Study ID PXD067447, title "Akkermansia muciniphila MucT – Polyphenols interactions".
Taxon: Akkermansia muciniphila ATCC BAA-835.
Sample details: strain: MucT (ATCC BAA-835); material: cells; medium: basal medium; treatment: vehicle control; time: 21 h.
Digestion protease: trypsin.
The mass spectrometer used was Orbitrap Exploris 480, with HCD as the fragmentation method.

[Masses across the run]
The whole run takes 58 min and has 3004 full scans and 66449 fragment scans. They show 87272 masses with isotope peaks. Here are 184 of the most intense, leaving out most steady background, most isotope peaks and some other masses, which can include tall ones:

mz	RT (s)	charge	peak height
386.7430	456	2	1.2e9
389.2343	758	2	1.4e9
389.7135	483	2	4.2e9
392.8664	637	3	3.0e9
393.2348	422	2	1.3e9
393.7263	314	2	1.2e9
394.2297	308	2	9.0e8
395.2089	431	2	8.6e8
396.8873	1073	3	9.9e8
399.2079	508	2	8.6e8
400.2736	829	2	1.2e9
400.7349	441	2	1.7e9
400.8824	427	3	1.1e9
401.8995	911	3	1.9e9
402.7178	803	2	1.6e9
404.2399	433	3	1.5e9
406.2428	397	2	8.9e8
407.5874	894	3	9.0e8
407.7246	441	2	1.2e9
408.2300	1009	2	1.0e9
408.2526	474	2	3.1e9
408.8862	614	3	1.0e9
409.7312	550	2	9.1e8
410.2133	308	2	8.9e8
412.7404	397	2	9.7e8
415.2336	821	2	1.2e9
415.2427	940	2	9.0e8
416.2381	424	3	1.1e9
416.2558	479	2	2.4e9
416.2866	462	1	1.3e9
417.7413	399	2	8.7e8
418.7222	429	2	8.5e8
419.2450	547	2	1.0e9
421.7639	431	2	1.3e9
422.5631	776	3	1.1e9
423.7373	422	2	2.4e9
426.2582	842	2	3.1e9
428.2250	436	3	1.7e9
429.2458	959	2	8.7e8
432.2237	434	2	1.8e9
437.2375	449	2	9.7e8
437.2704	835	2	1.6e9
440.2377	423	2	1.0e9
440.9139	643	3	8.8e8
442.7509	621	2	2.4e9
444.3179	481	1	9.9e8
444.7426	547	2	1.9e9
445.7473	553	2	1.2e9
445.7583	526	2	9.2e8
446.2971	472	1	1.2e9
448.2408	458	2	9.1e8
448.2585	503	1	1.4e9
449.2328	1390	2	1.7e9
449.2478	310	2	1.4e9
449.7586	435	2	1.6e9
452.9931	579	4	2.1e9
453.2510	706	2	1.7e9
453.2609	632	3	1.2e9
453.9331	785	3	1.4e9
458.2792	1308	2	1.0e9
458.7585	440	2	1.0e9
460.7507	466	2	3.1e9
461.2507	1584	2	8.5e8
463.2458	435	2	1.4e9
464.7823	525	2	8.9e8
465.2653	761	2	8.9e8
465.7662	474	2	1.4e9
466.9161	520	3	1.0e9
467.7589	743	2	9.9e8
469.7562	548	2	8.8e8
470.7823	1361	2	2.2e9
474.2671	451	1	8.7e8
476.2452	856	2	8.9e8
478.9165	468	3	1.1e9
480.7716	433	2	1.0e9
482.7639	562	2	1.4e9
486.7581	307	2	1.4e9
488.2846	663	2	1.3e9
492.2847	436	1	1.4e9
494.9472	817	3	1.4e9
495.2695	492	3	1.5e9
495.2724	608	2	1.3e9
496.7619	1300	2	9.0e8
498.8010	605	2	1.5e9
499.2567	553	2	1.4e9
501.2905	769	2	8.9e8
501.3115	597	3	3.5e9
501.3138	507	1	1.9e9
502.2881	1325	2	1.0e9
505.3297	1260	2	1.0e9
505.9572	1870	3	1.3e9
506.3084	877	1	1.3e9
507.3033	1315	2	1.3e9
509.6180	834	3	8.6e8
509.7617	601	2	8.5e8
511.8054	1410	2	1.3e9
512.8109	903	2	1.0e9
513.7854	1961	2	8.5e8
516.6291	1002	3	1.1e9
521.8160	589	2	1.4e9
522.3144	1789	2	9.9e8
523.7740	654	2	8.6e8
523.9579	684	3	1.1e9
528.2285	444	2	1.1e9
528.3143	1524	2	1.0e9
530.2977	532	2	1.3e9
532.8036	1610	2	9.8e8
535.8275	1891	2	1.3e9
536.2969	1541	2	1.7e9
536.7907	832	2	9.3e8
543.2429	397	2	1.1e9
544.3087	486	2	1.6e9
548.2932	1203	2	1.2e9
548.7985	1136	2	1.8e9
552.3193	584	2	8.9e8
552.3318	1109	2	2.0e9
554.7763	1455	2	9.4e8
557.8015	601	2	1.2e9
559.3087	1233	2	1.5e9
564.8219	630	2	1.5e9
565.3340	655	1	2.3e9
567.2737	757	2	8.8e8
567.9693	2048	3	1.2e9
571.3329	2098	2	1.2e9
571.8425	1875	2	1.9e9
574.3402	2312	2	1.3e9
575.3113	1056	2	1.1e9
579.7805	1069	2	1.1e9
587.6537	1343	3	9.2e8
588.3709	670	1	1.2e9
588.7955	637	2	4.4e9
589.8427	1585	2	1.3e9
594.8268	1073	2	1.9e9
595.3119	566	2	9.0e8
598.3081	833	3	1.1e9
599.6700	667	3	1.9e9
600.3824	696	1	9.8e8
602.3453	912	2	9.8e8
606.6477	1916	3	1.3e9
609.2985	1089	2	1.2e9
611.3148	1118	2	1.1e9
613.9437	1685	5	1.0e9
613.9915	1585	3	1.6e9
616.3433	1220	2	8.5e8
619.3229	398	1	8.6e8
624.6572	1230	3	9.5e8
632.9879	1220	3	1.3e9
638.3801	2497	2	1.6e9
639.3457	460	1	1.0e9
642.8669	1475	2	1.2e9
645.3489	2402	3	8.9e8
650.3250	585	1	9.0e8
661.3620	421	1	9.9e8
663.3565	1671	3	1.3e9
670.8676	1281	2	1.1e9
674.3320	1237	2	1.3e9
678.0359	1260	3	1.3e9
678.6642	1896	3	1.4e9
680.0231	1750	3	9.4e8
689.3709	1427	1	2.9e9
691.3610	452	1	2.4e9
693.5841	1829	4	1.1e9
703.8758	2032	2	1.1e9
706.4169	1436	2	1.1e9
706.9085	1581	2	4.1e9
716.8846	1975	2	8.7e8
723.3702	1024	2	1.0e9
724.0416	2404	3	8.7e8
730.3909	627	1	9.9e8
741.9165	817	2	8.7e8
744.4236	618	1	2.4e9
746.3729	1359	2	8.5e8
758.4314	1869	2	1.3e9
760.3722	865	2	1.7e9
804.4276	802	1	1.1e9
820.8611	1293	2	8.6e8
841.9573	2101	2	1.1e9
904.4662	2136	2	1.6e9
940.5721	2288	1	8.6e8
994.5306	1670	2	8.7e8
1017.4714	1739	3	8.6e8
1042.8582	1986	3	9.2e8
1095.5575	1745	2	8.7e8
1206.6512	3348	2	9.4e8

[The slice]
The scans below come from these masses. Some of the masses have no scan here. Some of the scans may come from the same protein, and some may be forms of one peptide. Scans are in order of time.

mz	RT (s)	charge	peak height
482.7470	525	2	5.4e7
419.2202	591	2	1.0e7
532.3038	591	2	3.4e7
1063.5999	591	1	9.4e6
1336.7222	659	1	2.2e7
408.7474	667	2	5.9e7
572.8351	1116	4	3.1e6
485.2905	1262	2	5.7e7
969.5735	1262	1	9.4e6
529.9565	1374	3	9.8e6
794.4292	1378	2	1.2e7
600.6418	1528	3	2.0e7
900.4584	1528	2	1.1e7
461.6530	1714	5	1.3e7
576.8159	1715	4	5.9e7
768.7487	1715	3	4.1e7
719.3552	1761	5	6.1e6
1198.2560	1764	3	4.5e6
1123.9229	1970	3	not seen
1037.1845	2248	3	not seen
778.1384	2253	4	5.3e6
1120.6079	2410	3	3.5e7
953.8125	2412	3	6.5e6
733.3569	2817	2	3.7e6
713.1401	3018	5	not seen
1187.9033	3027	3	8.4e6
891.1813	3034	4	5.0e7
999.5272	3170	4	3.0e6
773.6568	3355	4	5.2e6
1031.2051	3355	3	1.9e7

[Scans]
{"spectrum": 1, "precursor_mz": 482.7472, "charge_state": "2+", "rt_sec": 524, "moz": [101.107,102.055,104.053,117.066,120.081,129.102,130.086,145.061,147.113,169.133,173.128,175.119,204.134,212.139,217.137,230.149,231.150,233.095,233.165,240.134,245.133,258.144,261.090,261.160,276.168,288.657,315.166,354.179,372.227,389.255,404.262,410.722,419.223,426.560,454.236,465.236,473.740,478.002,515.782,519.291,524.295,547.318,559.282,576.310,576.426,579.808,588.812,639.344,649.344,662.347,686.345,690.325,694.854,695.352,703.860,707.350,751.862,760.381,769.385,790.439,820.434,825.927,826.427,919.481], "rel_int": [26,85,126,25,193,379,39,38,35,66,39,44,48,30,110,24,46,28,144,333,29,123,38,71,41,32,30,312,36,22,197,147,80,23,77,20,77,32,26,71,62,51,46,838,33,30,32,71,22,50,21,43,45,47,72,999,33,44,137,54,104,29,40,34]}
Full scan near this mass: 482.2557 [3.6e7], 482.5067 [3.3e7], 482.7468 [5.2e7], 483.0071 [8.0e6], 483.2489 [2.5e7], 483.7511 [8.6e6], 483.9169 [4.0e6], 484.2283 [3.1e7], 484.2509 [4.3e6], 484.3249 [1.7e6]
Top candidate: GSIMGDKTR [99%]
From: LAO/AO transport system ATPase (Amuc_2020, B2UP59)
Ion assignments: 101.107 -> Imm-K | 104.053 -> Imm-M | 117.066 -> a2 | 145.061 -> b2 | 175.119 -> y1 | 217.137 -> internal-IM-CO | 230.149 -> a3 | 240.134 -> b3-H2O | 245.133 -> internal-IM | 258.144 -> b3 | 276.168 -> y2 | 288.657 -> y5²⁺ | 354.179 -> y6²⁺ | 404.262 -> y3 | 410.722 -> y7²⁺ | 454.236 -> y8²⁺ | 473.740 -> p-H2O²⁺ | 519.291 -> y4 | 559.282 -> y5-NH3 | 576.310 -> y5 | 690.325 -> y6-NH3 | 707.350 -> y6 | 820.434 -> y7

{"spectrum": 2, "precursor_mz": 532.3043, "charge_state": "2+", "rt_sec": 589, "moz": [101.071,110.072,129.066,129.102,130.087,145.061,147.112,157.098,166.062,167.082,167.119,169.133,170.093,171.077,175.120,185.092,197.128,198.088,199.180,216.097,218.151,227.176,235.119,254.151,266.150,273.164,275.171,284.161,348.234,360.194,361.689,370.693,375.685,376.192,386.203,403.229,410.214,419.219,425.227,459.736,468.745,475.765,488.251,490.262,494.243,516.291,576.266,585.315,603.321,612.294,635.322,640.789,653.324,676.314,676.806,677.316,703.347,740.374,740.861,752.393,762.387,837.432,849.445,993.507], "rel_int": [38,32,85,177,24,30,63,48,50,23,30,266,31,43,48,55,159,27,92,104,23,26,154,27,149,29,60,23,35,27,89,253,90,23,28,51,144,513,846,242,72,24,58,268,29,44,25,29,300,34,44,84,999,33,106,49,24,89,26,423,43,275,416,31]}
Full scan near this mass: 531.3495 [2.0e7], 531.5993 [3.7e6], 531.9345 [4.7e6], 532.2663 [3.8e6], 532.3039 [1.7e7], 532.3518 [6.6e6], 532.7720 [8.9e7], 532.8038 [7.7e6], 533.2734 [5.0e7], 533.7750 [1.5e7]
Top candidate: LLPHSGNAVR [99%]
From: LAO/AO transport system ATPase (Amuc_2020, B2UP59)
Ion assignments: 110.072 -> Imm-H | 175.120 -> y1 | 199.180 -> a2 | 227.176 -> b2 | 360.194 -> b7²⁺ | 361.689 -> y7-H2O²⁺ | 370.693 -> y7²⁺ | 410.214 -> y8-H2O²⁺ | 419.219 -> y8²⁺ | 475.765 -> y9²⁺ | 516.291 -> y5 | 585.315 -> y6-H2O | 603.321 -> y6 | 740.374 -> y7 | 837.432 -> y8

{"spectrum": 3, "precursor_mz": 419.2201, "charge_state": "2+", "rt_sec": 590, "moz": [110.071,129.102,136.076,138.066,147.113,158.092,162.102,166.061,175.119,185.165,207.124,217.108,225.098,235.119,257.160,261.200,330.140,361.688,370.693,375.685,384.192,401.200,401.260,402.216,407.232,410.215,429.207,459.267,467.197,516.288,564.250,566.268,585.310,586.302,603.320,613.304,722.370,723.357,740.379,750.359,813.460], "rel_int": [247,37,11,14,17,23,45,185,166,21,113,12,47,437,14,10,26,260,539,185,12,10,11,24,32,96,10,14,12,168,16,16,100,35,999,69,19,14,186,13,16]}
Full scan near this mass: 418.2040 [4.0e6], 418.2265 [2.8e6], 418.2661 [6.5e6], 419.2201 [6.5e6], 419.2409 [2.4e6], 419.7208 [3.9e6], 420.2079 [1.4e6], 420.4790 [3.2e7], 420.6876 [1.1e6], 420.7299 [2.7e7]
Compared with scan 2, this peptide measures about 226.17 Da lighter. The two peak together, so the shorter may have broken off the longer in the ion source. The peaks in common include scan 2's y1, y5, y6, y7 and y7²⁺.
Top candidate: PHSGNAVR [99%]
From: LAO/AO transport system ATPase (Amuc_2020, B2UP59)
Ion assignments: 110.071 -> Imm-H | 158.092 -> y1-NH3 | 175.119 -> y1 | 207.124 -> a2 | 217.108 -> b2-H2O | 225.098 -> internal-HS | 235.119 -> b2 | 257.160 -> y2-NH3 | 330.140 -> internal-SGNA | 361.688 -> y7-H2O²⁺ | 370.693 -> y7²⁺ | 410.215 -> p-H2O²⁺ | 459.267 -> y4 | 516.288 -> y5 | 564.250 -> b6 | 585.310 -> y6-H2O | 603.320 -> y6 | 722.370 -> y7-H2O | 723.357 -> y7-NH3 | 740.379 -> y7

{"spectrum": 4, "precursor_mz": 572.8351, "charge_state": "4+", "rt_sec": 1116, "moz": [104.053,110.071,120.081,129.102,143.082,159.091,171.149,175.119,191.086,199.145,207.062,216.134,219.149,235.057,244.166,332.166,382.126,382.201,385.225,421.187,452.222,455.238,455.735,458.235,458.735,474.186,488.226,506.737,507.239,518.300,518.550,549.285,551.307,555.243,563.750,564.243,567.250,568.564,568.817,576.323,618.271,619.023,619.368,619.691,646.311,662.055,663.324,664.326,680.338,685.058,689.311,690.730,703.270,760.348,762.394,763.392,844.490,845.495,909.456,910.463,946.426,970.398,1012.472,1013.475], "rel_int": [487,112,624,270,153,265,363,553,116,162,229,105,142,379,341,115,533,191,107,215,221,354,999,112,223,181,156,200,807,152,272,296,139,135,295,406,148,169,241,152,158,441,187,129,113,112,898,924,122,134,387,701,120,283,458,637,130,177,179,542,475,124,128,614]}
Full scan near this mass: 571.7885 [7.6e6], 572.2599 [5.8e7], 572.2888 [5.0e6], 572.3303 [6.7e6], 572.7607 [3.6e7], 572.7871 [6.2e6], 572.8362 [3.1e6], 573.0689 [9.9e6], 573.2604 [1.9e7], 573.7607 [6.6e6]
Top candidate: no peptide assigned
Several fragments fit a peptide of similar m/z: MCFVNKMDR [z=2] - 175.119 -> y1 | 235.057 -> b2 | 382.126 -> b3 | 421.187 -> y3 | 549.285 -> y4 | 663.324 -> y5 | 762.394 -> y6 | 909.456 -> y7 | 1012.472 -> y8

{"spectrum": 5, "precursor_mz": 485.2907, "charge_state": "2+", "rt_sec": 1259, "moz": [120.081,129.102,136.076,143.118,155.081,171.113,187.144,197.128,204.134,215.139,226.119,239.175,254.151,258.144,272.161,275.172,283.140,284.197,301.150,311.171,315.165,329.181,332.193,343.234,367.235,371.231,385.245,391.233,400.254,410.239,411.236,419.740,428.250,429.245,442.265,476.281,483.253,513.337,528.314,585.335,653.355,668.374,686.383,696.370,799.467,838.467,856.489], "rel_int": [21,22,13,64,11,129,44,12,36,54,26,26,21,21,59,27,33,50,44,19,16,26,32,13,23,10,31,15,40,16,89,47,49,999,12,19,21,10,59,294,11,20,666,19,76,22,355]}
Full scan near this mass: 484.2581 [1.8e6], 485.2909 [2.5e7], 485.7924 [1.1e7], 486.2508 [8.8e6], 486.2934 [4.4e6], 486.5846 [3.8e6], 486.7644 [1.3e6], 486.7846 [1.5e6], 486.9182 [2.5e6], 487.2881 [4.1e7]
Top candidate: IGITGVPGAGK [99%]
From: LAO/AO transport system ATPase (Amuc_2020, B2UP59)
Ion assignments: 129.102 -> y1-H2O | 143.118 -> a2 | 155.081 -> internal-PG | 171.113 -> b2 | 187.144 -> internal-IT-CO | 197.128 -> internal-VP | 204.134 -> y2 | 215.139 -> internal-IT | 226.119 -> internal-PGA | 254.151 -> internal-GVP | 258.144 -> y3-NH3 | 272.161 -> internal-GIT | 275.172 -> y3 | 283.140 -> internal-PGAG | 284.197 -> b3 | 311.171 -> internal-GVPG | 315.165 -> y4-NH3 | 329.181 -> internal-GITG | 332.193 -> y4 | 367.235 -> b4-H2O | 371.231 -> internal-ITGV | 385.245 -> b4 | 391.233 -> y9-H2O²⁺ | 419.740 -> y10-H2O²⁺ | 429.245 -> y5 | 442.265 -> b5 | 476.281 -> p-H2O²⁺ | 528.314 -> y6 | 585.335 -> y7 | 668.374 -> y8-H2O | 686.383 -> y8 | 799.467 -> y9 | 856.489 -> y10

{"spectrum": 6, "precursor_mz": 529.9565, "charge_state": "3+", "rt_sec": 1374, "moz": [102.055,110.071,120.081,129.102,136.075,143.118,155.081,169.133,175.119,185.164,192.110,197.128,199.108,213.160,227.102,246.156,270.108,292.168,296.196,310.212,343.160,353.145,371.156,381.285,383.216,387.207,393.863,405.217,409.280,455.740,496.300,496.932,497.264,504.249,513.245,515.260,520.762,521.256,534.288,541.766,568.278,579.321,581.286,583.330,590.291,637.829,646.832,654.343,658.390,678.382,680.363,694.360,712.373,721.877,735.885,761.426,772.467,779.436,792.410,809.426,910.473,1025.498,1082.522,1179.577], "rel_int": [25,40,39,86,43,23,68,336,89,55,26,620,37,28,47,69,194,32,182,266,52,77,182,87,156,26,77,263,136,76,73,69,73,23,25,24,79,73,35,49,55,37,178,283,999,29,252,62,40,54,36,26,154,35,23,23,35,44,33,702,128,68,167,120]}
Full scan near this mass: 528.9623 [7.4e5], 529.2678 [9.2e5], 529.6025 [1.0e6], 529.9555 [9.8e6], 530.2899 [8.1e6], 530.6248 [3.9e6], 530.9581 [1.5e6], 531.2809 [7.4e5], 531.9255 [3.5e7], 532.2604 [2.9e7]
Top candidate: VPVLPGDTPESLHAR [99%]
From: Phosphoribosylglycinamide formyltransferase (purN, B2URM1)
Ion assignments: 102.055 -> Imm-E | 110.071 -> Imm-H | 155.081 -> internal-PG | 169.133 -> a2 | 175.119 -> y1 | 185.164 -> internal-VL-CO | 192.110 -> y3²⁺ | 197.128 -> b2 | 199.108 -> internal-TP | 213.160 -> internal-VL | 227.102 -> internal-PE | 246.156 -> y2 | 270.108 -> internal-PGD | 292.168 -> y5²⁺ | 296.196 -> b3 | 310.212 -> internal-PVL | 371.156 -> internal-PGDT | 381.285 -> a4 | 383.216 -> y3 | 405.217 -> y7²⁺ | 409.280 -> b4 | 455.740 -> y8²⁺ | 496.300 -> y4 | 496.932 -> y14³⁺ | 497.264 -> y14³⁺ isotope | 504.249 -> y9-H2O²⁺ | 541.766 -> y10²⁺ | 581.286 -> y11-H2O²⁺ | 583.330 -> y5 | 590.291 -> y11²⁺ | 637.829 -> y12-H2O²⁺ | 646.832 -> y12²⁺ | 678.382 -> b7 | 694.360 -> y6-H2O | 712.373 -> y6 | 735.885 -> y14-H2O²⁺ | 761.426 -> b8-H2O | 779.436 -> b8 | 809.426 -> y7 | 910.473 -> y8 | 1025.498 -> y9 | 1082.522 -> y10 | 1179.577 -> y11

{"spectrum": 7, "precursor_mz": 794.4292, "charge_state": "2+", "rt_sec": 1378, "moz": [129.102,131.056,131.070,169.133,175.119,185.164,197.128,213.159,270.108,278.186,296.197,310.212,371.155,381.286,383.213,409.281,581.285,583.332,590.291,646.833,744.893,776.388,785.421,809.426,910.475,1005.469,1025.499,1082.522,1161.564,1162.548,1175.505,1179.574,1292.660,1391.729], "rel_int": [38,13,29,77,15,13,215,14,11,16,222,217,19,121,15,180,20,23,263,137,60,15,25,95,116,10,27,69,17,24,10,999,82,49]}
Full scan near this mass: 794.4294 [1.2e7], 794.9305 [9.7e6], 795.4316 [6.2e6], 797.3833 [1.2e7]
The same neutral mass as scan 6, in a different charge state and at about the same time. The peaks in common include that scan's y5, y7, y8, y9, y10, y11, y11²⁺ and y12²⁺.
Top candidate: VPVLPGDTPESLHAR [99%]
From: Phosphoribosylglycinamide formyltransferase (purN, B2URM1)
Ion assignments: 169.133 -> a2 | 175.119 -> y1 | 185.164 -> internal-VL-CO | 197.128 -> b2 | 213.159 -> internal-VL | 270.108 -> internal-PGD | 278.186 -> b3-H2O | 296.197 -> b3 | 310.212 -> internal-PVL | 371.155 -> internal-PGDT | 381.286 -> a4 | 383.213 -> y3 | 409.281 -> b4 | 581.285 -> y11-H2O²⁺ | 583.332 -> y5 | 590.291 -> y11²⁺ | 646.833 -> y12²⁺ | 744.893 -> y14²⁺ | 785.421 -> p-H2O²⁺ | 809.426 -> y7 | 910.475 -> y8 | 1025.499 -> y9 | 1082.522 -> y10 | 1161.564 -> y11-H2O | 1162.548 -> y11-NH3 | 1179.574 -> y11 | 1292.660 -> y12 | 1391.729 -> y13

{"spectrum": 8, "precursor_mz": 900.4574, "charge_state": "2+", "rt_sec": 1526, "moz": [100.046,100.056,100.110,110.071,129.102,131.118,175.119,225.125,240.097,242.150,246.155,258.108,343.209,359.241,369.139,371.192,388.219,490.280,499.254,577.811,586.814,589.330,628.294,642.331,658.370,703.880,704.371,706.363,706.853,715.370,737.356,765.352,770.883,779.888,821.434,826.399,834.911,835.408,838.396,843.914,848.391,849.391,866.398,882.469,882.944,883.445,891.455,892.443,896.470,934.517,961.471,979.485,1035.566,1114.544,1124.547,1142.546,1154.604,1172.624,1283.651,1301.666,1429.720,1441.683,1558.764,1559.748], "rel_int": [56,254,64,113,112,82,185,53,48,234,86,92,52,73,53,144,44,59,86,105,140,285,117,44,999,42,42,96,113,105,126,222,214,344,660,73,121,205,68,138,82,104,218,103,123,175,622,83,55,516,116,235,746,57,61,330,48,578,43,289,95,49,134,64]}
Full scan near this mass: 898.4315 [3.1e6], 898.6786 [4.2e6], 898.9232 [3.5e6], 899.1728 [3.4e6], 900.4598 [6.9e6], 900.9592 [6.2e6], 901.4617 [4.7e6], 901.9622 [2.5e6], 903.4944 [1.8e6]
Top candidate: IQEQEHTLYPAMIAR [99%]
From: Phosphoribosylglycinamide formyltransferase (purN, B2URM1)
Ion assignments: 110.071 -> Imm-H | 175.119 -> y1 | 225.125 -> b2-NH3 | 240.097 -> internal-QE-H2O | 242.150 -> b2 | 246.155 -> y2 | 258.108 -> internal-QE | 359.241 -> y3 | 371.192 -> b3 | 490.280 -> y4 | 499.254 -> b4 | 577.811 -> y10-H2O²⁺ | 586.814 -> y10²⁺ | 628.294 -> b5 | 642.331 -> y11-H2O²⁺ | 658.370 -> y6 | 706.363 -> y12-H2O²⁺ | 706.853 -> y12-NH3²⁺ | 715.370 -> y12²⁺ | 737.356 -> a6 | 765.352 -> b6 | 770.883 -> y13-H2O²⁺ | 779.888 -> y13²⁺ | 821.434 -> y7 | 834.911 -> y14-H2O²⁺ | 835.408 -> y14-NH3²⁺ | 843.914 -> y14²⁺ | 848.391 -> b7-H2O | 866.398 -> b7 | 891.455 -> p-H2O²⁺ | 934.517 -> y8 | 961.471 -> b8-H2O | 979.485 -> b8 | 1035.566 -> y9 | 1142.546 -> b9 | 1154.604 -> y10-H2O | 1172.624 -> y10 | 1283.651 -> y11-H2O | 1301.666 -> y11 | 1429.720 -> y12 | 1441.683 -> b12 | 1558.764 -> y13

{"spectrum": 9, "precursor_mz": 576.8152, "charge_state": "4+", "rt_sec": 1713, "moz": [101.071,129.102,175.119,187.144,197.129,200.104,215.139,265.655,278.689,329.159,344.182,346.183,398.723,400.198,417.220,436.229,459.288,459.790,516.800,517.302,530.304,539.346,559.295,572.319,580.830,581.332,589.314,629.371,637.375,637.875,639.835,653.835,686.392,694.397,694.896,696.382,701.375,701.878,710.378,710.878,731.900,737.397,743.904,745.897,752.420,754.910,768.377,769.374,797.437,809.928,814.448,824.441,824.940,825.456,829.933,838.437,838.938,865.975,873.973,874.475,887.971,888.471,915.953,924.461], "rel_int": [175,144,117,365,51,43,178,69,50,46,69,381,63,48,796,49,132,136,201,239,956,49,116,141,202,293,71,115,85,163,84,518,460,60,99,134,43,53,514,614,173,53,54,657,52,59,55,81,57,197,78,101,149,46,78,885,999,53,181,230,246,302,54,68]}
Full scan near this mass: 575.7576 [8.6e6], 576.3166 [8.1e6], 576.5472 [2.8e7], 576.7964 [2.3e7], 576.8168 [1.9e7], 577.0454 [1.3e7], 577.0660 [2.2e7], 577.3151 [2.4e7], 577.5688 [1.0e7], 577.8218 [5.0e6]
Top candidate: FARPHRPSVEELAQGVLAGNR [99%]
From: LAO/AO transport system ATPase (Amuc_2020, B2UP59)
Ion assignments: 101.071 -> Imm-Q | 175.119 -> y1 | 200.104 -> internal-AQ | 265.655 -> y5²⁺ | 329.159 -> y3-NH3 | 346.183 -> y3 | 400.198 -> y4-NH3 | 417.220 -> y4 | 436.229 -> b11³⁺ | 530.304 -> y5 | 559.295 -> b15³⁺ | 589.314 -> b10²⁺ | 629.371 -> y6 | 653.835 -> b11²⁺ | 686.392 -> y7 | 701.375 -> b12-H2O²⁺ | 701.878 -> b12-H2O²⁺ isotope | 710.378 -> b12²⁺ | 710.878 -> b12²⁺ isotope | 745.897 -> b13²⁺ | 809.928 -> b14²⁺ | 814.448 -> y8 | 838.437 -> b15²⁺ | 838.938 -> b15²⁺ isotope | 887.971 -> b16²⁺ | 888.471 -> b16²⁺ isotope

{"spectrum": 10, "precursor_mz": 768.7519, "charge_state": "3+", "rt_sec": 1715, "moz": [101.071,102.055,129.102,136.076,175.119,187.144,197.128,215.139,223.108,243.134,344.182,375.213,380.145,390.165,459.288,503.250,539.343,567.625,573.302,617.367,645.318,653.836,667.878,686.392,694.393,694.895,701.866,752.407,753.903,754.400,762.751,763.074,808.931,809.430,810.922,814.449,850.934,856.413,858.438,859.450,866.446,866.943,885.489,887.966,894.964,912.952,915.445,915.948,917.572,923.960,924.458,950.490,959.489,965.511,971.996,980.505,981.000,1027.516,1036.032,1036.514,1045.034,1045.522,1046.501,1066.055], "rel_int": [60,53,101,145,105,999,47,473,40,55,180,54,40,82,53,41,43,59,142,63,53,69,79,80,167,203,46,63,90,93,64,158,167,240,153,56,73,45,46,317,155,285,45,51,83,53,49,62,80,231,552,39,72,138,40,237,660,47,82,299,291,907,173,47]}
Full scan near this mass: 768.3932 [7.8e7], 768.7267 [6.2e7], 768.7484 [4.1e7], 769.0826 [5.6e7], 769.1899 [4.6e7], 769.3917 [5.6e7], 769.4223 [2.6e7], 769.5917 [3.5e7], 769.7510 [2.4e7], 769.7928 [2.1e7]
Same neutral mass as scan 9, at another charge and at about the same time. The peaks in common include that scan's b11²⁺, b16²⁺, y1, y7 and y8.
Top candidate: FARPHRPSVEELAQGVLAGNR [90%]
From: LAO/AO transport system ATPase (Amuc_2020, B2UP59)
Ion assignments: 101.071 -> Imm-Q | 102.055 -> Imm-E | 175.119 -> y1 | 375.213 -> b3 | 645.318 -> b11-NH3²⁺ | 653.836 -> b11²⁺ | 686.392 -> y7 | 701.866 -> b12-NH3²⁺ | 762.751 -> p-H2O³⁺ | 763.074 -> p-NH3³⁺ | 814.449 -> y8 | 885.489 -> y9 | 887.966 -> b16²⁺ | 965.511 -> y18²⁺

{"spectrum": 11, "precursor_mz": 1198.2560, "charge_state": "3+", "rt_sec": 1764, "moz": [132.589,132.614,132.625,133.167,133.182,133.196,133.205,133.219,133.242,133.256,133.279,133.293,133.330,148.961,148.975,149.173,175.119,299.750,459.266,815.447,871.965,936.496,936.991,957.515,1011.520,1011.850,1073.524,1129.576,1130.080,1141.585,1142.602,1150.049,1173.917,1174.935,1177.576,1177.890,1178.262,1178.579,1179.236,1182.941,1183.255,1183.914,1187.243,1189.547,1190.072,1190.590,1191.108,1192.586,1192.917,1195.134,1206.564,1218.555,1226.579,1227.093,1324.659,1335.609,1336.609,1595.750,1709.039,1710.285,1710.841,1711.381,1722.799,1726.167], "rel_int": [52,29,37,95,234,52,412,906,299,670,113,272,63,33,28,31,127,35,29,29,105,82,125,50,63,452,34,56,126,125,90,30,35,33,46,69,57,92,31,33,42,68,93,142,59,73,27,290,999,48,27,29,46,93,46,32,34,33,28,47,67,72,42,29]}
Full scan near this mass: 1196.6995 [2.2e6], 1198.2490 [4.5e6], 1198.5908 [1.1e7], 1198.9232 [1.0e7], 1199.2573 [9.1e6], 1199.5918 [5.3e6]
Top candidate: GSIMGDKTRMEELSGEENAFIRPSPSGGSLGGVAR [60%] / other [40%]
From: LAO/AO transport system ATPase (Amuc_2020, B2UP59), if the peptide is right
Ion assignments: 175.119 -> y1 | 459.266 -> y5 | 871.965 -> y18²⁺ | 936.496 -> y19²⁺ | 936.991 -> y19²⁺ isotope | 957.515 -> y11 | 1129.576 -> y23²⁺ | 1130.080 -> y23²⁺ isotope | 1141.585 -> y13 | 1189.547 -> b11-NH3 | 1192.586 -> p-NH3³⁺ | 1192.917 -> p-NH3³⁺ isotope | 1206.564 -> b11 | 1226.579 -> b22²⁺ | 1335.609 -> b12 | 1336.609 -> b12 isotope

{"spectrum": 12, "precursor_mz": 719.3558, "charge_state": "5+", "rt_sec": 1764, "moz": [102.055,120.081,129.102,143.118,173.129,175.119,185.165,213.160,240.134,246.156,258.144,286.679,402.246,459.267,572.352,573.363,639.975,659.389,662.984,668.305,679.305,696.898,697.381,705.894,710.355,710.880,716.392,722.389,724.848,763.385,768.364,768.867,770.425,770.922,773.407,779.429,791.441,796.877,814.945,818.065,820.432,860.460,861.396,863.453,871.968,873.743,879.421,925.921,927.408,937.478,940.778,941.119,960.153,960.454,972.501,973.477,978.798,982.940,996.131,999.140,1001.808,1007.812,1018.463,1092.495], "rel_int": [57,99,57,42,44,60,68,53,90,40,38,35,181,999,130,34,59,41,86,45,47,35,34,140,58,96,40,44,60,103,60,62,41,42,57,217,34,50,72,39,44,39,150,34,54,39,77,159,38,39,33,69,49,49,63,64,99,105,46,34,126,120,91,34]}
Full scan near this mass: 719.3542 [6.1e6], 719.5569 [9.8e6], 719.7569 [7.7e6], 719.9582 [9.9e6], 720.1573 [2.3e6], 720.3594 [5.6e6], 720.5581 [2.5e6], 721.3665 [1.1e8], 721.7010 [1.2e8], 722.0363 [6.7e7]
Top candidate: GSIMGDKTRMEELSGEENAFIRPSPSGGSLGGVAR [99%]
From: LAO/AO transport system ATPase (Amuc_2020, B2UP59)
Ion assignments: 102.055 -> Imm-E | 120.081 -> Imm-F | 175.119 -> y1 | 240.134 -> b3-H2O | 246.156 -> y2 | 258.144 -> b3 | 286.679 -> y6²⁺ | 402.246 -> y4 | 459.267 -> y5 | 572.352 -> y6 | 659.389 -> y7 | 668.305 -> b12²⁺ | 679.305 -> b19³⁺ | 696.898 -> y15-H2O²⁺ | 697.381 -> y15-NH3²⁺ | 705.894 -> y15²⁺ | 724.848 -> b13²⁺ | 768.364 -> b14²⁺ | 768.867 -> b14²⁺ isotope | 770.425 -> y16-H2O²⁺ | 770.922 -> y16-NH3²⁺ | 779.429 -> y16²⁺ | 796.877 -> b15²⁺ | 814.945 -> y17²⁺ | 818.065 -> b22³⁺ | 860.460 -> y10 | 861.396 -> b16²⁺ | 863.453 -> y18-NH3²⁺ | 871.968 -> y18²⁺ | 879.421 -> b24³⁺ | 925.921 -> b17²⁺ | 940.778 -> b26³⁺ | 941.119 -> b26³⁺ isotope | 978.798 -> b28³⁺ | 982.940 -> b18²⁺ | 1007.812 -> b29³⁺ | 1018.463 -> b19²⁺

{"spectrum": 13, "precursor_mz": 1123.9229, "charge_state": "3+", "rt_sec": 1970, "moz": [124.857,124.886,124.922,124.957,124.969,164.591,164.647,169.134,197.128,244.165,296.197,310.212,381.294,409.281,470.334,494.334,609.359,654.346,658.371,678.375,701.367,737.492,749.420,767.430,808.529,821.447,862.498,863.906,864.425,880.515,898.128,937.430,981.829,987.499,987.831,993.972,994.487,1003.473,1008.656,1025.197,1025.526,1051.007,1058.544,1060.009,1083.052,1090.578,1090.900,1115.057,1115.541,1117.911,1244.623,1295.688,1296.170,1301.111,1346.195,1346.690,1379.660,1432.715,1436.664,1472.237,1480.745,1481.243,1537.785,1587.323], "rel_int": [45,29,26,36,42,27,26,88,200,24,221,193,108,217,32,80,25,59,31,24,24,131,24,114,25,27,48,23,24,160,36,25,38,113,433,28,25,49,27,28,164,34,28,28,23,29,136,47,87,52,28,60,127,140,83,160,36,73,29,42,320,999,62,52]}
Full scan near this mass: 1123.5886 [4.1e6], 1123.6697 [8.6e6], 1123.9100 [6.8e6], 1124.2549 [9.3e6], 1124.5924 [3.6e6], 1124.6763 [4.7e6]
Top candidate: VPVLPGDTPESLHARIQEQ[+0.9840]EHTLYPAMIAR [45%] / VPVLPGDTPESLHARIQ[+0.9840]EQEHTLYPAMIAR [40%] / other [15%]
From: Phosphoribosylglycinamide formyltransferase (purN, B2URM1)
Ion assignments (first sequence): 169.134 -> a2 | 197.128 -> b2 | 296.197 -> b3 | 310.212 -> internal-PVL | 409.281 -> b4 | 658.371 -> y6 | 678.375 -> b7 | 821.447 -> y7 | 987.499 -> b10-H2O | 1025.526 -> y27³⁺ | 1058.544 -> y28³⁺ | 1083.052 -> y18²⁺ | 1090.578 -> b20-H2O²⁺ | 1090.900 -> y29³⁺ | 1117.911 -> p-H2O³⁺ | 1296.170 -> y22²⁺ | 1346.690 -> y23²⁺ | 1432.715 -> y25²⁺ | 1472.237 -> y26-H2O²⁺ | 1481.243 -> y26²⁺ | 1537.785 -> y27²⁺ | 1587.323 -> y28²⁺

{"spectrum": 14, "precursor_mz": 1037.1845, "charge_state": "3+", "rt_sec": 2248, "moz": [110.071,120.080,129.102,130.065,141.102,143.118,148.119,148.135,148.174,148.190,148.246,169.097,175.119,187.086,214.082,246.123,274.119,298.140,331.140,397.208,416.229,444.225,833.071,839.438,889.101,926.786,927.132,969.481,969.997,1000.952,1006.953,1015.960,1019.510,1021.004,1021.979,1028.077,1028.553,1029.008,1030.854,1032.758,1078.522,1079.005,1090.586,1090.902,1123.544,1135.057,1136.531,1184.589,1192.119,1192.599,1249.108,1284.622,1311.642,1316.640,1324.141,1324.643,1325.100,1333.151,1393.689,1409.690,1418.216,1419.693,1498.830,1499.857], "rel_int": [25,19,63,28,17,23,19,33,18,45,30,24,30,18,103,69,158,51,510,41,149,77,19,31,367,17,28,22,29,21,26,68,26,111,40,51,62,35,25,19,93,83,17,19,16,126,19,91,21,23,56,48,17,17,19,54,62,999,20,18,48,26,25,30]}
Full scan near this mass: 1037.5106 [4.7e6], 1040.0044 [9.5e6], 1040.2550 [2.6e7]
Top candidate: SWGIPAEVIDCGGFKTRFPEESQASVAAR with an M+1 precursor [90%]
From: Phosphoribosylglycinamide formyltransferase (purN, B2URM1)
Ion assignments: 120.080 -> Imm-F | 141.102 -> internal-PA-CO | 169.097 -> internal-PA | 175.119 -> y1 | 246.123 -> a2 | 274.119 -> b2 | 298.140 -> internal-PAE | 331.140 -> b3 | 397.208 -> internal-PAEV | 416.229 -> a4 | 444.225 -> b4 | 1021.004 -> y19²⁺ | 1030.854 -> p-H2O³⁺ | 1078.522 -> y20²⁺ | 1135.057 -> y21²⁺ | 1184.589 -> y22²⁺ | 1249.108 -> y23²⁺ | 1284.622 -> y24²⁺ | 1324.141 -> y25-H2O²⁺ | 1324.643 -> y25-NH3²⁺ | 1333.151 -> y25²⁺ | 1409.690 -> y27-NH3²⁺ | 1418.216 -> y27²⁺

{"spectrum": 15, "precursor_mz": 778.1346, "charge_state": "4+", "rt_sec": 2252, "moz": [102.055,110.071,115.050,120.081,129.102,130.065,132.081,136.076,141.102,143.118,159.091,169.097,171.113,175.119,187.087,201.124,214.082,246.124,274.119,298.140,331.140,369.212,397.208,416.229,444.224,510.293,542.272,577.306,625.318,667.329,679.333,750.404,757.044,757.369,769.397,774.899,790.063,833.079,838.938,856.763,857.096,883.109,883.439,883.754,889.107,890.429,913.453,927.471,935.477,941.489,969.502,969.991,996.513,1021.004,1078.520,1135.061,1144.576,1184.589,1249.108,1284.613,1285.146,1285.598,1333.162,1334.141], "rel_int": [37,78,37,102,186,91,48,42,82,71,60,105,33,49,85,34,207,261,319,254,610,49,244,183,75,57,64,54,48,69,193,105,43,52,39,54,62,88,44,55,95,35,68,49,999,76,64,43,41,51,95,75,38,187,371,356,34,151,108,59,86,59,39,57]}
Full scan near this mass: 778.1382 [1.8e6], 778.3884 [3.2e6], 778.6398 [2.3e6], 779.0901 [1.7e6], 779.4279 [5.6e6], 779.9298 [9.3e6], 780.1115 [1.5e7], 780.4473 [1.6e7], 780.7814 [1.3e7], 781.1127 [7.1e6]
Top candidate: SWGIPAEVIDCGGFKTRFPEESQASVAAR with an M+1 precursor [99%]
From: Phosphoribosylglycinamide formyltransferase (purN, B2URM1)
Ion assignments: 102.055 -> Imm-E | 115.050 -> internal-GG | 120.081 -> Imm-F | 141.102 -> internal-PA-CO | 143.118 -> internal-GI-CO | 159.091 -> Imm-W | 169.097 -> internal-PA | 171.113 -> internal-GI | 175.119 -> y1 | 246.124 -> a2 | 274.119 -> b2 | 298.140 -> internal-PAE | 331.140 -> b3 | 397.208 -> internal-PAEV | 416.229 -> a4 | 444.224 -> b4 | 510.293 -> internal-PAEVI | 625.318 -> internal-PAEVID | 757.044 -> y21³⁺ | 774.899 -> y14²⁺ | 790.063 -> y22³⁺ | 833.079 -> y23³⁺ | 838.938 -> y15²⁺ | 856.763 -> y24³⁺ | 857.096 -> y24³⁺ isotope | 889.107 -> y25³⁺ | 969.502 -> y18²⁺ | 1021.004 -> y19²⁺ | 1078.520 -> y20²⁺ | 1135.061 -> y21²⁺ | 1144.576 -> y11 | 1184.589 -> y22²⁺ | 1249.108 -> y23²⁺ | 1284.613 -> y24²⁺ | 1285.598 -> b13 | 1333.162 -> y25²⁺

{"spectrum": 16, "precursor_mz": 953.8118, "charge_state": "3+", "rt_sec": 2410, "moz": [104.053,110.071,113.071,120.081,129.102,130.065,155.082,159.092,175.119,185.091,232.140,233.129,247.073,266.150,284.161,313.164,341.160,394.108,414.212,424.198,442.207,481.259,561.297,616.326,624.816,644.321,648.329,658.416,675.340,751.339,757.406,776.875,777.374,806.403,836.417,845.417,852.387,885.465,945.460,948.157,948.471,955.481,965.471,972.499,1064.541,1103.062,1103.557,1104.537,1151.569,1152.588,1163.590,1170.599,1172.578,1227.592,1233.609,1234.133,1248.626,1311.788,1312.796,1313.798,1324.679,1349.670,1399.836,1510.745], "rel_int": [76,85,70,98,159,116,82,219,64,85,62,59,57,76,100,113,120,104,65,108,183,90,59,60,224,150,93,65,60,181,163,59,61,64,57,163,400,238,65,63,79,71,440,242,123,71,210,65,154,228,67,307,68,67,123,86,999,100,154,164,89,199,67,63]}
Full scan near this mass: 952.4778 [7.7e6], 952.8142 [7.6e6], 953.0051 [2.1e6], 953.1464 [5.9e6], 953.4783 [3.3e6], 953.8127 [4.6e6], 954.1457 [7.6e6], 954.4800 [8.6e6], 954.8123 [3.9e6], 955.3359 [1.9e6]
Top candidate: MVLHYLQSPTPGWTPSVLTCSSLEGR [99%]
From: LAO/AO transport system ATPase (Amuc_2020, B2UP59)
Ion assignments: 104.053 -> Imm-M | 110.071 -> Imm-H | 155.082 -> internal-PG | 159.092 -> Imm-W | 175.119 -> y1 | 185.091 -> internal-SP | 232.140 -> y2 | 266.150 -> internal-PSV-H2O | 284.161 -> internal-PSV | 341.160 -> internal-PGW | 414.212 -> internal-LHY | 442.207 -> internal-TPGW | 481.259 -> b4 | 561.297 -> y5 | 616.326 -> a5 | 624.816 -> y12²⁺ | 644.321 -> b5 | 648.329 -> y6 | 675.340 -> y13²⁺ | 751.339 -> y7 | 757.406 -> b6 | 806.403 -> b14²⁺ | 836.417 -> y16-H2O²⁺ | 845.417 -> y16²⁺ | 852.387 -> y8 | 885.465 -> b7 | 965.471 -> y9 | 972.499 -> b8 | 1064.541 -> y10 | 1151.569 -> y11 | 1152.588 -> b10-H2O | 1170.599 -> b10 | 1248.626 -> y12 | 1324.679 -> b12 | 1349.670 -> y13 | 1510.745 -> b13

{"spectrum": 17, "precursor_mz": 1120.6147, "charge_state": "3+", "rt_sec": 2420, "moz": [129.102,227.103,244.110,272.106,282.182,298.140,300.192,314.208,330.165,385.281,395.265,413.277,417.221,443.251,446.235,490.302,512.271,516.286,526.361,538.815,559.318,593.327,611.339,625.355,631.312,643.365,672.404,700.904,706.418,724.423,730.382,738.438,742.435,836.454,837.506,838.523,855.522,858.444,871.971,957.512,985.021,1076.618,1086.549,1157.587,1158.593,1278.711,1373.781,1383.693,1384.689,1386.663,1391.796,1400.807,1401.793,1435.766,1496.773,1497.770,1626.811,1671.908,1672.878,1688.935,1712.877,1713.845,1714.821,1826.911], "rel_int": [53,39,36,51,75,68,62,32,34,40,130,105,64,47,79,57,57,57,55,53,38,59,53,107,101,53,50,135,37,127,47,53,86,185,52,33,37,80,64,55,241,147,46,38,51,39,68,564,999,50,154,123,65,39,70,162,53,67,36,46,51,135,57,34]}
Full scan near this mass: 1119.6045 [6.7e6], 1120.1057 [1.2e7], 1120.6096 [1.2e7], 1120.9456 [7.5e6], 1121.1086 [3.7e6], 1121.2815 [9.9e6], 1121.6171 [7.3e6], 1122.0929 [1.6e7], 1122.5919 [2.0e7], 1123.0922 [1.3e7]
Top candidate: AITLVESNAAKDQEASRALISKLLPHSGNAVR [60%] / other [40%]
From: a variant or close relative of LAO/AO transport system ATPase (Amuc_2020, B2UP59), if the peptide is right
Ion assignments: 516.286 -> y5 | 985.021 -> b19²⁺ | 1278.711 -> y12 | 1373.781 -> y13-H2O | 1391.796 -> y13
Looks chimeric with: LVSIISELPEAEVQVDVNQR [z=2] - 300.192 -> b3 | 413.277 -> b4 | 417.221 -> y3 | 526.361 -> b5 | 631.312 -> y5 | 730.382 -> y6 | 742.435 -> b7 | 855.522 -> b8 | 858.444 -> y7 | 957.512 -> y8 | 1086.549 -> y9 | 1157.587 -> y10 | 1383.693 -> y12 | 1496.773 -> y13

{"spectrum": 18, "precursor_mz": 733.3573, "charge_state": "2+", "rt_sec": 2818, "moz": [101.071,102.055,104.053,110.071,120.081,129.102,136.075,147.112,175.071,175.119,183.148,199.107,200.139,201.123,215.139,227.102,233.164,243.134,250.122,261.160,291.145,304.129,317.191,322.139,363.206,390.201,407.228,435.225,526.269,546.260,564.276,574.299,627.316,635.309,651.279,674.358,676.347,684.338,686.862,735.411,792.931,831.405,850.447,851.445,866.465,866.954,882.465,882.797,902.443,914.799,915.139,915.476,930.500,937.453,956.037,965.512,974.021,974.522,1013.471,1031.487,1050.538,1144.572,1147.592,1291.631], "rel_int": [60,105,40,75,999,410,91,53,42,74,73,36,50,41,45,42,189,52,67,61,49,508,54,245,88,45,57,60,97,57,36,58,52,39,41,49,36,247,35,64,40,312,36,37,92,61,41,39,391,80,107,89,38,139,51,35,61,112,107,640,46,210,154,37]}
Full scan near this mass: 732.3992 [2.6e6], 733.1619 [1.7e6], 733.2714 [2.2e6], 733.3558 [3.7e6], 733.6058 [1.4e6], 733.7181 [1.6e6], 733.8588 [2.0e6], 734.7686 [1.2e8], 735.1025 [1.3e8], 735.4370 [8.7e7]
Top candidate: SSFIEAFGTYLCK [99%]
From: LAO/AO transport system ATPase (Amuc_2020, B2UP59)
Ion assignments: 102.055 -> Imm-E | 120.081 -> Imm-F | 129.102 -> y1-H2O | 136.075 -> Imm-Y | 147.112 -> y1 | 175.071 -> b2 | 215.139 -> internal-IE-CO | 233.164 -> internal-FI-CO | 243.134 -> internal-IE | 250.122 -> y2 | 261.160 -> internal-FI | 304.129 -> b3-H2O | 322.139 -> b3 | 363.206 -> y3 | 390.201 -> internal-FIE | 407.228 -> a4 | 435.225 -> b4 | 526.269 -> y4 | 546.260 -> b5-H2O | 627.316 -> y5 | 635.309 -> b6 | 684.338 -> y6 | 831.405 -> y7 | 902.443 -> y8 | 1013.471 -> y9-H2O | 1031.487 -> y9 | 1144.572 -> y10 | 1291.631 -> y11

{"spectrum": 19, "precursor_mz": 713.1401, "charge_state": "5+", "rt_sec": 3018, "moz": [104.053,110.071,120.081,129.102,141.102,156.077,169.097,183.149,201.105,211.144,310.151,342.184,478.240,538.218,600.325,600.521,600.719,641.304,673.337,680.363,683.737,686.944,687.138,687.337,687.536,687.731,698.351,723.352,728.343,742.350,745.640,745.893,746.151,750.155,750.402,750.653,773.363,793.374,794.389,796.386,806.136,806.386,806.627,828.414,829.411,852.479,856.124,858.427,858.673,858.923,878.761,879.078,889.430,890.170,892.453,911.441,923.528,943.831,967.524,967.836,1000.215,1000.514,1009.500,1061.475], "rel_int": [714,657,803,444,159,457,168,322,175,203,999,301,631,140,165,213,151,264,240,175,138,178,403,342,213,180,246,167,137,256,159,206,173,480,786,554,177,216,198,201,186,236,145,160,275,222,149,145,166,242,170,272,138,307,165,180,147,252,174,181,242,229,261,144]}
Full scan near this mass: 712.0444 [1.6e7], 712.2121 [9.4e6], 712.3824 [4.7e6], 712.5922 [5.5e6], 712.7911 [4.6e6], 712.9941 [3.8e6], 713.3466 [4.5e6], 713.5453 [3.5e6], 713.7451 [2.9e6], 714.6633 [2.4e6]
Top candidate: MPILENMVAGDKMDPVSAAHDLLSHFTYPAPGH [90%]
From: LAO/AO transport system ATPase (Amuc_2020, B2UP59)
Ion assignments: 104.053 -> Imm-M | 110.071 -> Imm-H | 120.081 -> Imm-F | 156.077 -> y1 | 201.105 -> a2 | 310.151 -> y3 | 342.184 -> b3 | 478.240 -> y5 | 641.304 -> y6 | 698.351 -> b6 | 742.350 -> y7 | 773.363 -> b14²⁺ | 796.386 -> y14²⁺ | 911.441 -> b8-NH3

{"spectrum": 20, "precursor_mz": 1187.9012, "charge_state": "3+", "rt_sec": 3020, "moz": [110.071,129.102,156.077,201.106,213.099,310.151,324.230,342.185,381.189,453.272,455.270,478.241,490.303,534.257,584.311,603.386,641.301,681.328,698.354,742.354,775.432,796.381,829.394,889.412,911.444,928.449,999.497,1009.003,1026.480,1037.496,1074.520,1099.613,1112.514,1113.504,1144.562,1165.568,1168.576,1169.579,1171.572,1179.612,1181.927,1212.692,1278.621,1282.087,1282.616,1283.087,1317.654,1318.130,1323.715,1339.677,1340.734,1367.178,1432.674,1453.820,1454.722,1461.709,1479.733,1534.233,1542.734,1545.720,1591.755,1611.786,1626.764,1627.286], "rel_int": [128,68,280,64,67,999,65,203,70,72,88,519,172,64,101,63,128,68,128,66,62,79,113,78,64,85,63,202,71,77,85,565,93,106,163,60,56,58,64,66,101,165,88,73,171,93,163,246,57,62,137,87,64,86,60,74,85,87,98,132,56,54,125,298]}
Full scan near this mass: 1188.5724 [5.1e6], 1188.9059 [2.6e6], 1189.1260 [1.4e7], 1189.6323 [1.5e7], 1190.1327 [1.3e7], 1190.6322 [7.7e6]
The same neutral mass as scan 19, at another charge and at about the same time. Recurring here: that scan's b3, b6, y1, y3, y5, y6, y7 and y14²⁺.
Top candidate: MPILENMVAGDKMDPVSAAHDLLSHFTYPAPGH [99%]
From: LAO/AO transport system ATPase (Amuc_2020, B2UP59)
Ion assignments: 110.071 -> Imm-H | 156.077 -> y1 | 201.106 -> a2 | 213.099 -> y2 | 310.151 -> y3 | 324.230 -> internal-PIL | 342.185 -> b3 | 381.189 -> y4 | 453.272 -> internal-PILE | 455.270 -> b4 | 478.241 -> y5 | 584.311 -> b5 | 641.301 -> y6 | 681.328 -> b6-NH3 | 698.354 -> b6 | 742.354 -> y7 | 796.381 -> y14²⁺ | 829.394 -> b7 | 889.412 -> y8 | 911.444 -> b8-NH3 | 928.449 -> b8 | 999.497 -> b9 | 1009.003 -> y19²⁺ | 1026.480 -> y9 | 1113.504 -> y10 | 1168.576 -> b22²⁺ | 1282.087 -> y24²⁺ | 1282.616 -> b12-NH3 | 1339.677 -> y12 | 1367.178 -> y26²⁺ | 1432.674 -> y27²⁺ | 1454.722 -> y13 | 1534.233 -> b28-NH3²⁺ | 1542.734 -> b28²⁺ | 1545.720 -> b14 | 1591.755 -> y14 | 1626.764 -> b30²⁺

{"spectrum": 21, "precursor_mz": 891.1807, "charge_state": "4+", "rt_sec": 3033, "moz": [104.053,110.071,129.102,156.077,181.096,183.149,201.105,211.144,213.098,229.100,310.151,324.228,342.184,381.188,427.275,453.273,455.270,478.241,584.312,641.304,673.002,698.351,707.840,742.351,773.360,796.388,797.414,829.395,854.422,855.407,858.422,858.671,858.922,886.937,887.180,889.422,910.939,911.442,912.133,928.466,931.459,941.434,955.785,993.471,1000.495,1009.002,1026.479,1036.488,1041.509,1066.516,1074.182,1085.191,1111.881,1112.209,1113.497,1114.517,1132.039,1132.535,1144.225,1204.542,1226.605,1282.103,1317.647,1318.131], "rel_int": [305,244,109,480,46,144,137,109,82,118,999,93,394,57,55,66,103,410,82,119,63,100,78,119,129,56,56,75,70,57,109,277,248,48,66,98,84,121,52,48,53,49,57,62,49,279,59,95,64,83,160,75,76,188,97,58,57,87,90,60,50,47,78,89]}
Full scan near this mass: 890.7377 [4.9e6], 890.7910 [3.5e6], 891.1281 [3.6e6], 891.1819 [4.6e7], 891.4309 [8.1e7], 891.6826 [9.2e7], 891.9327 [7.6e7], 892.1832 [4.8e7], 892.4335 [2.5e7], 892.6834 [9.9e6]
The same neutral mass as scan 20, at another charge and at about the same time. Recurring here: that scan's y5, y6, y7, y8, y9, y14²⁺, y19²⁺ and y24²⁺.
Top candidate: MPILENMVAGDKMDPVSAAHDLLSHFTYPAPGH [99%]
From: LAO/AO transport system ATPase (Amuc_2020, B2UP59)
Ion assignments: 104.053 -> Imm-M | 110.071 -> Imm-H | 156.077 -> y1 | 183.149 -> internal-PI-CO | 201.105 -> a2 | 211.144 -> internal-PI | 213.098 -> y2 | 229.100 -> b2 | 310.151 -> y3 | 324.228 -> internal-PIL | 342.184 -> b3 | 381.188 -> y4 | 427.275 -> a4 | 453.273 -> internal-PILE | 455.270 -> b4 | 478.241 -> y5 | 584.312 -> b5 | 641.304 -> y6 | 673.002 -> y19³⁺ | 698.351 -> b6 | 742.351 -> y7 | 773.360 -> b14²⁺ | 796.388 -> y14²⁺ | 829.395 -> b7 | 858.422 -> y16-H2O²⁺ | 889.422 -> y8 | 910.939 -> y17²⁺ | 911.442 -> b8-NH3 | 928.466 -> b8 | 993.471 -> y28³⁺ | 1009.002 -> y19²⁺ | 1026.479 -> y9 | 1036.488 -> y29³⁺ | 1066.516 -> y20²⁺ | 1074.182 -> y30³⁺ | 1111.881 -> y31³⁺ | 1112.209 -> y31³⁺ isotope | 1132.039 -> y21²⁺ | 1132.535 -> y21²⁺ isotope | 1144.225 -> y32³⁺ | 1226.605 -> y11 | 1282.103 -> y24²⁺

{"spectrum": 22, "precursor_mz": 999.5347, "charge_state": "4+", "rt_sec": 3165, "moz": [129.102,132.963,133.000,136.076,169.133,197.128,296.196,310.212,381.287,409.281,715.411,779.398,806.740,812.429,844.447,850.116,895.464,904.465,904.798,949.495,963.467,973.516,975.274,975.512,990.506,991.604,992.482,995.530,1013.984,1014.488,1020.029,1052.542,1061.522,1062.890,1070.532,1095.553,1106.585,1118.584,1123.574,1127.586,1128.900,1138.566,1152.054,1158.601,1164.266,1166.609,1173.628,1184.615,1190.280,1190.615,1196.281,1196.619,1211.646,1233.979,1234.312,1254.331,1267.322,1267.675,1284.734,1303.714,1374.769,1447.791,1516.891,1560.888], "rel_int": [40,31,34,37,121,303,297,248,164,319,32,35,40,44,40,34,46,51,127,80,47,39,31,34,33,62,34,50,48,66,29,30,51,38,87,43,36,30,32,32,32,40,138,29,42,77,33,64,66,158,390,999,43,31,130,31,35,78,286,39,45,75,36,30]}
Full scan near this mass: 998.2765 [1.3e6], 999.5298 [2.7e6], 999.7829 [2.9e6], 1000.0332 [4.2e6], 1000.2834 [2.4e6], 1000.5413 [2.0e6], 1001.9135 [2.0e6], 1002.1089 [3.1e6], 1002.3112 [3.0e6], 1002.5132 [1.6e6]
Against scan 6, this peptide measures about 2407.26 Da heavier. The peaks in common include scan 6's b2, b3 and b4.
Top candidate: VPVLPGDTPESLHARIQEQEHTLYPAMIARVLETLA [60%] / other [40%]
From: Phosphoribosylglycinamide formyltransferase (purN, B2URM1), if the peptide is right
Ion assignments: 136.076 -> Imm-Y | 169.133 -> a2 | 197.128 -> b2 | 296.196 -> b3 | 310.212 -> internal-PVL | 381.287 -> a4 | 409.281 -> b4 | 850.116 -> b23³⁺ | 904.465 -> b24³⁺ | 904.798 -> b24³⁺ isotope | 1020.029 -> y18-NH3²⁺ | 1106.585 -> y29³⁺ | 1196.281 -> y32³⁺ | 1196.619 -> y32³⁺ isotope | 1233.979 -> y33³⁺ | 1234.312 -> y33³⁺ isotope | 1284.734 -> y12 | 1447.791 -> y13 | 1560.888 -> y14

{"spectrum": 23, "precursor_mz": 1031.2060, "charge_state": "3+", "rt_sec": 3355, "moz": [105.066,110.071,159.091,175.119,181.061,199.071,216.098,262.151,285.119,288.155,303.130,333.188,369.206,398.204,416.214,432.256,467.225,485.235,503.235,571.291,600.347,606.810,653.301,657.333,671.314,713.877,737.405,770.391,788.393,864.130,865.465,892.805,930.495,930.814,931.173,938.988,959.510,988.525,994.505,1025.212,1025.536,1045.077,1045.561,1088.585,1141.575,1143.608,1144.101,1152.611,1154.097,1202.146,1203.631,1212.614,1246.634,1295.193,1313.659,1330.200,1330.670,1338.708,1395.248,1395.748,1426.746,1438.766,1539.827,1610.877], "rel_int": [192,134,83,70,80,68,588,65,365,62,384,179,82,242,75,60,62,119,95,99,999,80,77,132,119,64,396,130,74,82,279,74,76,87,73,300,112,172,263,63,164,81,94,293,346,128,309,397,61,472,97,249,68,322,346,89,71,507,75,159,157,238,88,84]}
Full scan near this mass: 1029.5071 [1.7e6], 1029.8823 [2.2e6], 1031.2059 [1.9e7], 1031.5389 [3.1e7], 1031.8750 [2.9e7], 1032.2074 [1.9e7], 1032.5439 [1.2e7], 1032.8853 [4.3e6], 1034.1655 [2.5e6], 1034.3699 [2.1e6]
Top candidate: SQSLSWVQSLVHEALLTAFEQHPAVASR [99%]
From: LAO/AO transport system ATPase (Amuc_2020, B2UP59)
Ion assignments: 110.071 -> Imm-H | 159.091 -> Imm-W | 175.119 -> y1 | 199.071 -> b2-NH3 | 216.098 -> b2 | 262.151 -> y2 | 285.119 -> b3-H2O | 288.155 -> internal-SLS | 303.130 -> b3 | 333.188 -> y3 | 369.206 -> y7²⁺ | 398.204 -> b4-H2O | 416.214 -> b4 | 432.256 -> y4 | 485.235 -> b5-H2O | 571.291 -> y10²⁺ | 600.347 -> y6 | 606.810 -> y11²⁺ | 657.333 -> y12²⁺ | 671.314 -> b6-H2O | 713.877 -> y13²⁺ | 737.405 -> y7 | 770.391 -> b7-H2O | 788.393 -> b7 | 865.465 -> y8 | 930.495 -> y25³⁺ | 938.988 -> y17²⁺ | 959.510 -> y26³⁺ | 988.525 -> y18²⁺ | 994.505 -> y9 | 1025.536 -> p-NH3³⁺ | 1088.585 -> y20²⁺ | 1141.575 -> y10 | 1143.608 -> y21-H2O²⁺ | 1144.101 -> y21-NH3²⁺ | 1152.611 -> y21²⁺ | 1202.146 -> y22²⁺ | 1212.614 -> y11 | 1246.634 -> b22²⁺ | 1295.193 -> y23²⁺ | 1313.659 -> y12 | 1330.670 -> b24²⁺ | 1338.708 -> y24²⁺ | 1395.248 -> y25²⁺ | 1395.748 -> y25²⁺ isotope | 1426.746 -> y13 | 1438.766 -> y26²⁺ | 1539.827 -> y14 | 1610.877 -> y15

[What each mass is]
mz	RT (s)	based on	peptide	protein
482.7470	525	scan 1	GSIMGDKTR	LAO/AO transport system ATPase (B2UP59)
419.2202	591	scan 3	PHSGNAVR	LAO/AO transport system ATPase (B2UP59)
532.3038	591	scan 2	LLPHSGNAVR	LAO/AO transport system ATPase (B2UP59)
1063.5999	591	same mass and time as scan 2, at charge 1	LLPHSGNAVR	LAO/AO transport system ATPase (B2UP59)
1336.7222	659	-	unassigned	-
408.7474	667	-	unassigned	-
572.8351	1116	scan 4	unassigned	-
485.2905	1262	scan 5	IGITGVPGAGK	LAO/AO transport system ATPase (B2UP59)
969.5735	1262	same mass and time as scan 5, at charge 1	IGITGVPGAGK	LAO/AO transport system ATPase (B2UP59)
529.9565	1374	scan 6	VPVLPGDTPESLHAR	purN
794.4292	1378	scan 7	VPVLPGDTPESLHAR	purN
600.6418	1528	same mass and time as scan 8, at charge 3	IQEQEHTLYPAMIAR	purN
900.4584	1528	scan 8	IQEQEHTLYPAMIAR	purN
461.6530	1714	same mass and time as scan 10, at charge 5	FARPHRPSVEELAQGVLAGNR	LAO/AO transport system ATPase (B2UP59)
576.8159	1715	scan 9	FARPHRPSVEELAQGVLAGNR	LAO/AO transport system ATPase (B2UP59)
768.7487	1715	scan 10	FARPHRPSVEELAQGVLAGNR	LAO/AO transport system ATPase (B2UP59)
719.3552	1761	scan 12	GSIMGDKTRMEELSGEENAFIRPSPSGGSLGGVAR	LAO/AO transport system ATPase (B2UP59)
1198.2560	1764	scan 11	GSIMGDKTRMEELSGEENAFIRPSPSGGSLGGVAR (uncertain)	LAO/AO transport system ATPase (B2UP59), if the peptide is right
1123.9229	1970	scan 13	VPVLPGDTPESLHARIQEQ[+0.9840]EHTLYPAMIAR (uncertain)	purN
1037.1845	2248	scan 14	SWGIPAEVIDCGGFKTRFPEESQASVAAR with an M+1 precursor	purN
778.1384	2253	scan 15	SWGIPAEVIDCGGFKTRFPEESQASVAAR with an M+1 precursor	purN
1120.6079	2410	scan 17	AITLVESNAAKDQEASRALISKLLPHSGNAVR (uncertain)	a variant or close relative of LAO/AO transport system ATPase (B2UP59), if the peptide is right
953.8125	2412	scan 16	MVLHYLQSPTPGWTPSVLTCSSLEGR	LAO/AO transport system ATPase (B2UP59)
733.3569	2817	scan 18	SSFIEAFGTYLCK	LAO/AO transport system ATPase (B2UP59)
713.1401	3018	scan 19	MPILENMVAGDKMDPVSAAHDLLSHFTYPAPGH	LAO/AO transport system ATPase (B2UP59)
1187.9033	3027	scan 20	MPILENMVAGDKMDPVSAAHDLLSHFTYPAPGH	LAO/AO transport system ATPase (B2UP59)
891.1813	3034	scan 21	MPILENMVAGDKMDPVSAAHDLLSHFTYPAPGH	LAO/AO transport system ATPase (B2UP59)
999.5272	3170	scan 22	VPVLPGDTPESLHARIQEQEHTLYPAMIARVLETLA (uncertain)	purN, if the peptide is right
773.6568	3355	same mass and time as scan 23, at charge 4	SQSLSWVQSLVHEALLTAFEQHPAVASR	LAO/AO transport system ATPase (B2UP59)
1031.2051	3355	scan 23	SQSLSWVQSLVHEALLTAFEQHPAVASR	LAO/AO transport system ATPase (B2UP59)

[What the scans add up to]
- Scans 1, 2, 3, 5, 9, 10, 12, 16, 18, 19, 20, 21 and 23: 10 peptides of LAO/AO transport system ATPase (Amuc_2020, B2UP59). These scans cover residues 6-26, 54-87, 106-140, 226-251 and 279-339 of its 339 residues. Scans 11 and 17 may belong here too.
- Scans 6, 7, 8, 13, 14 and 15: 4 peptides of Phosphoribosylglycinamide formyltransferase (purN, B2URM1). These scans cover residues 52-80 and 160-189 of its 195 residues. Scan 22 may belong here too.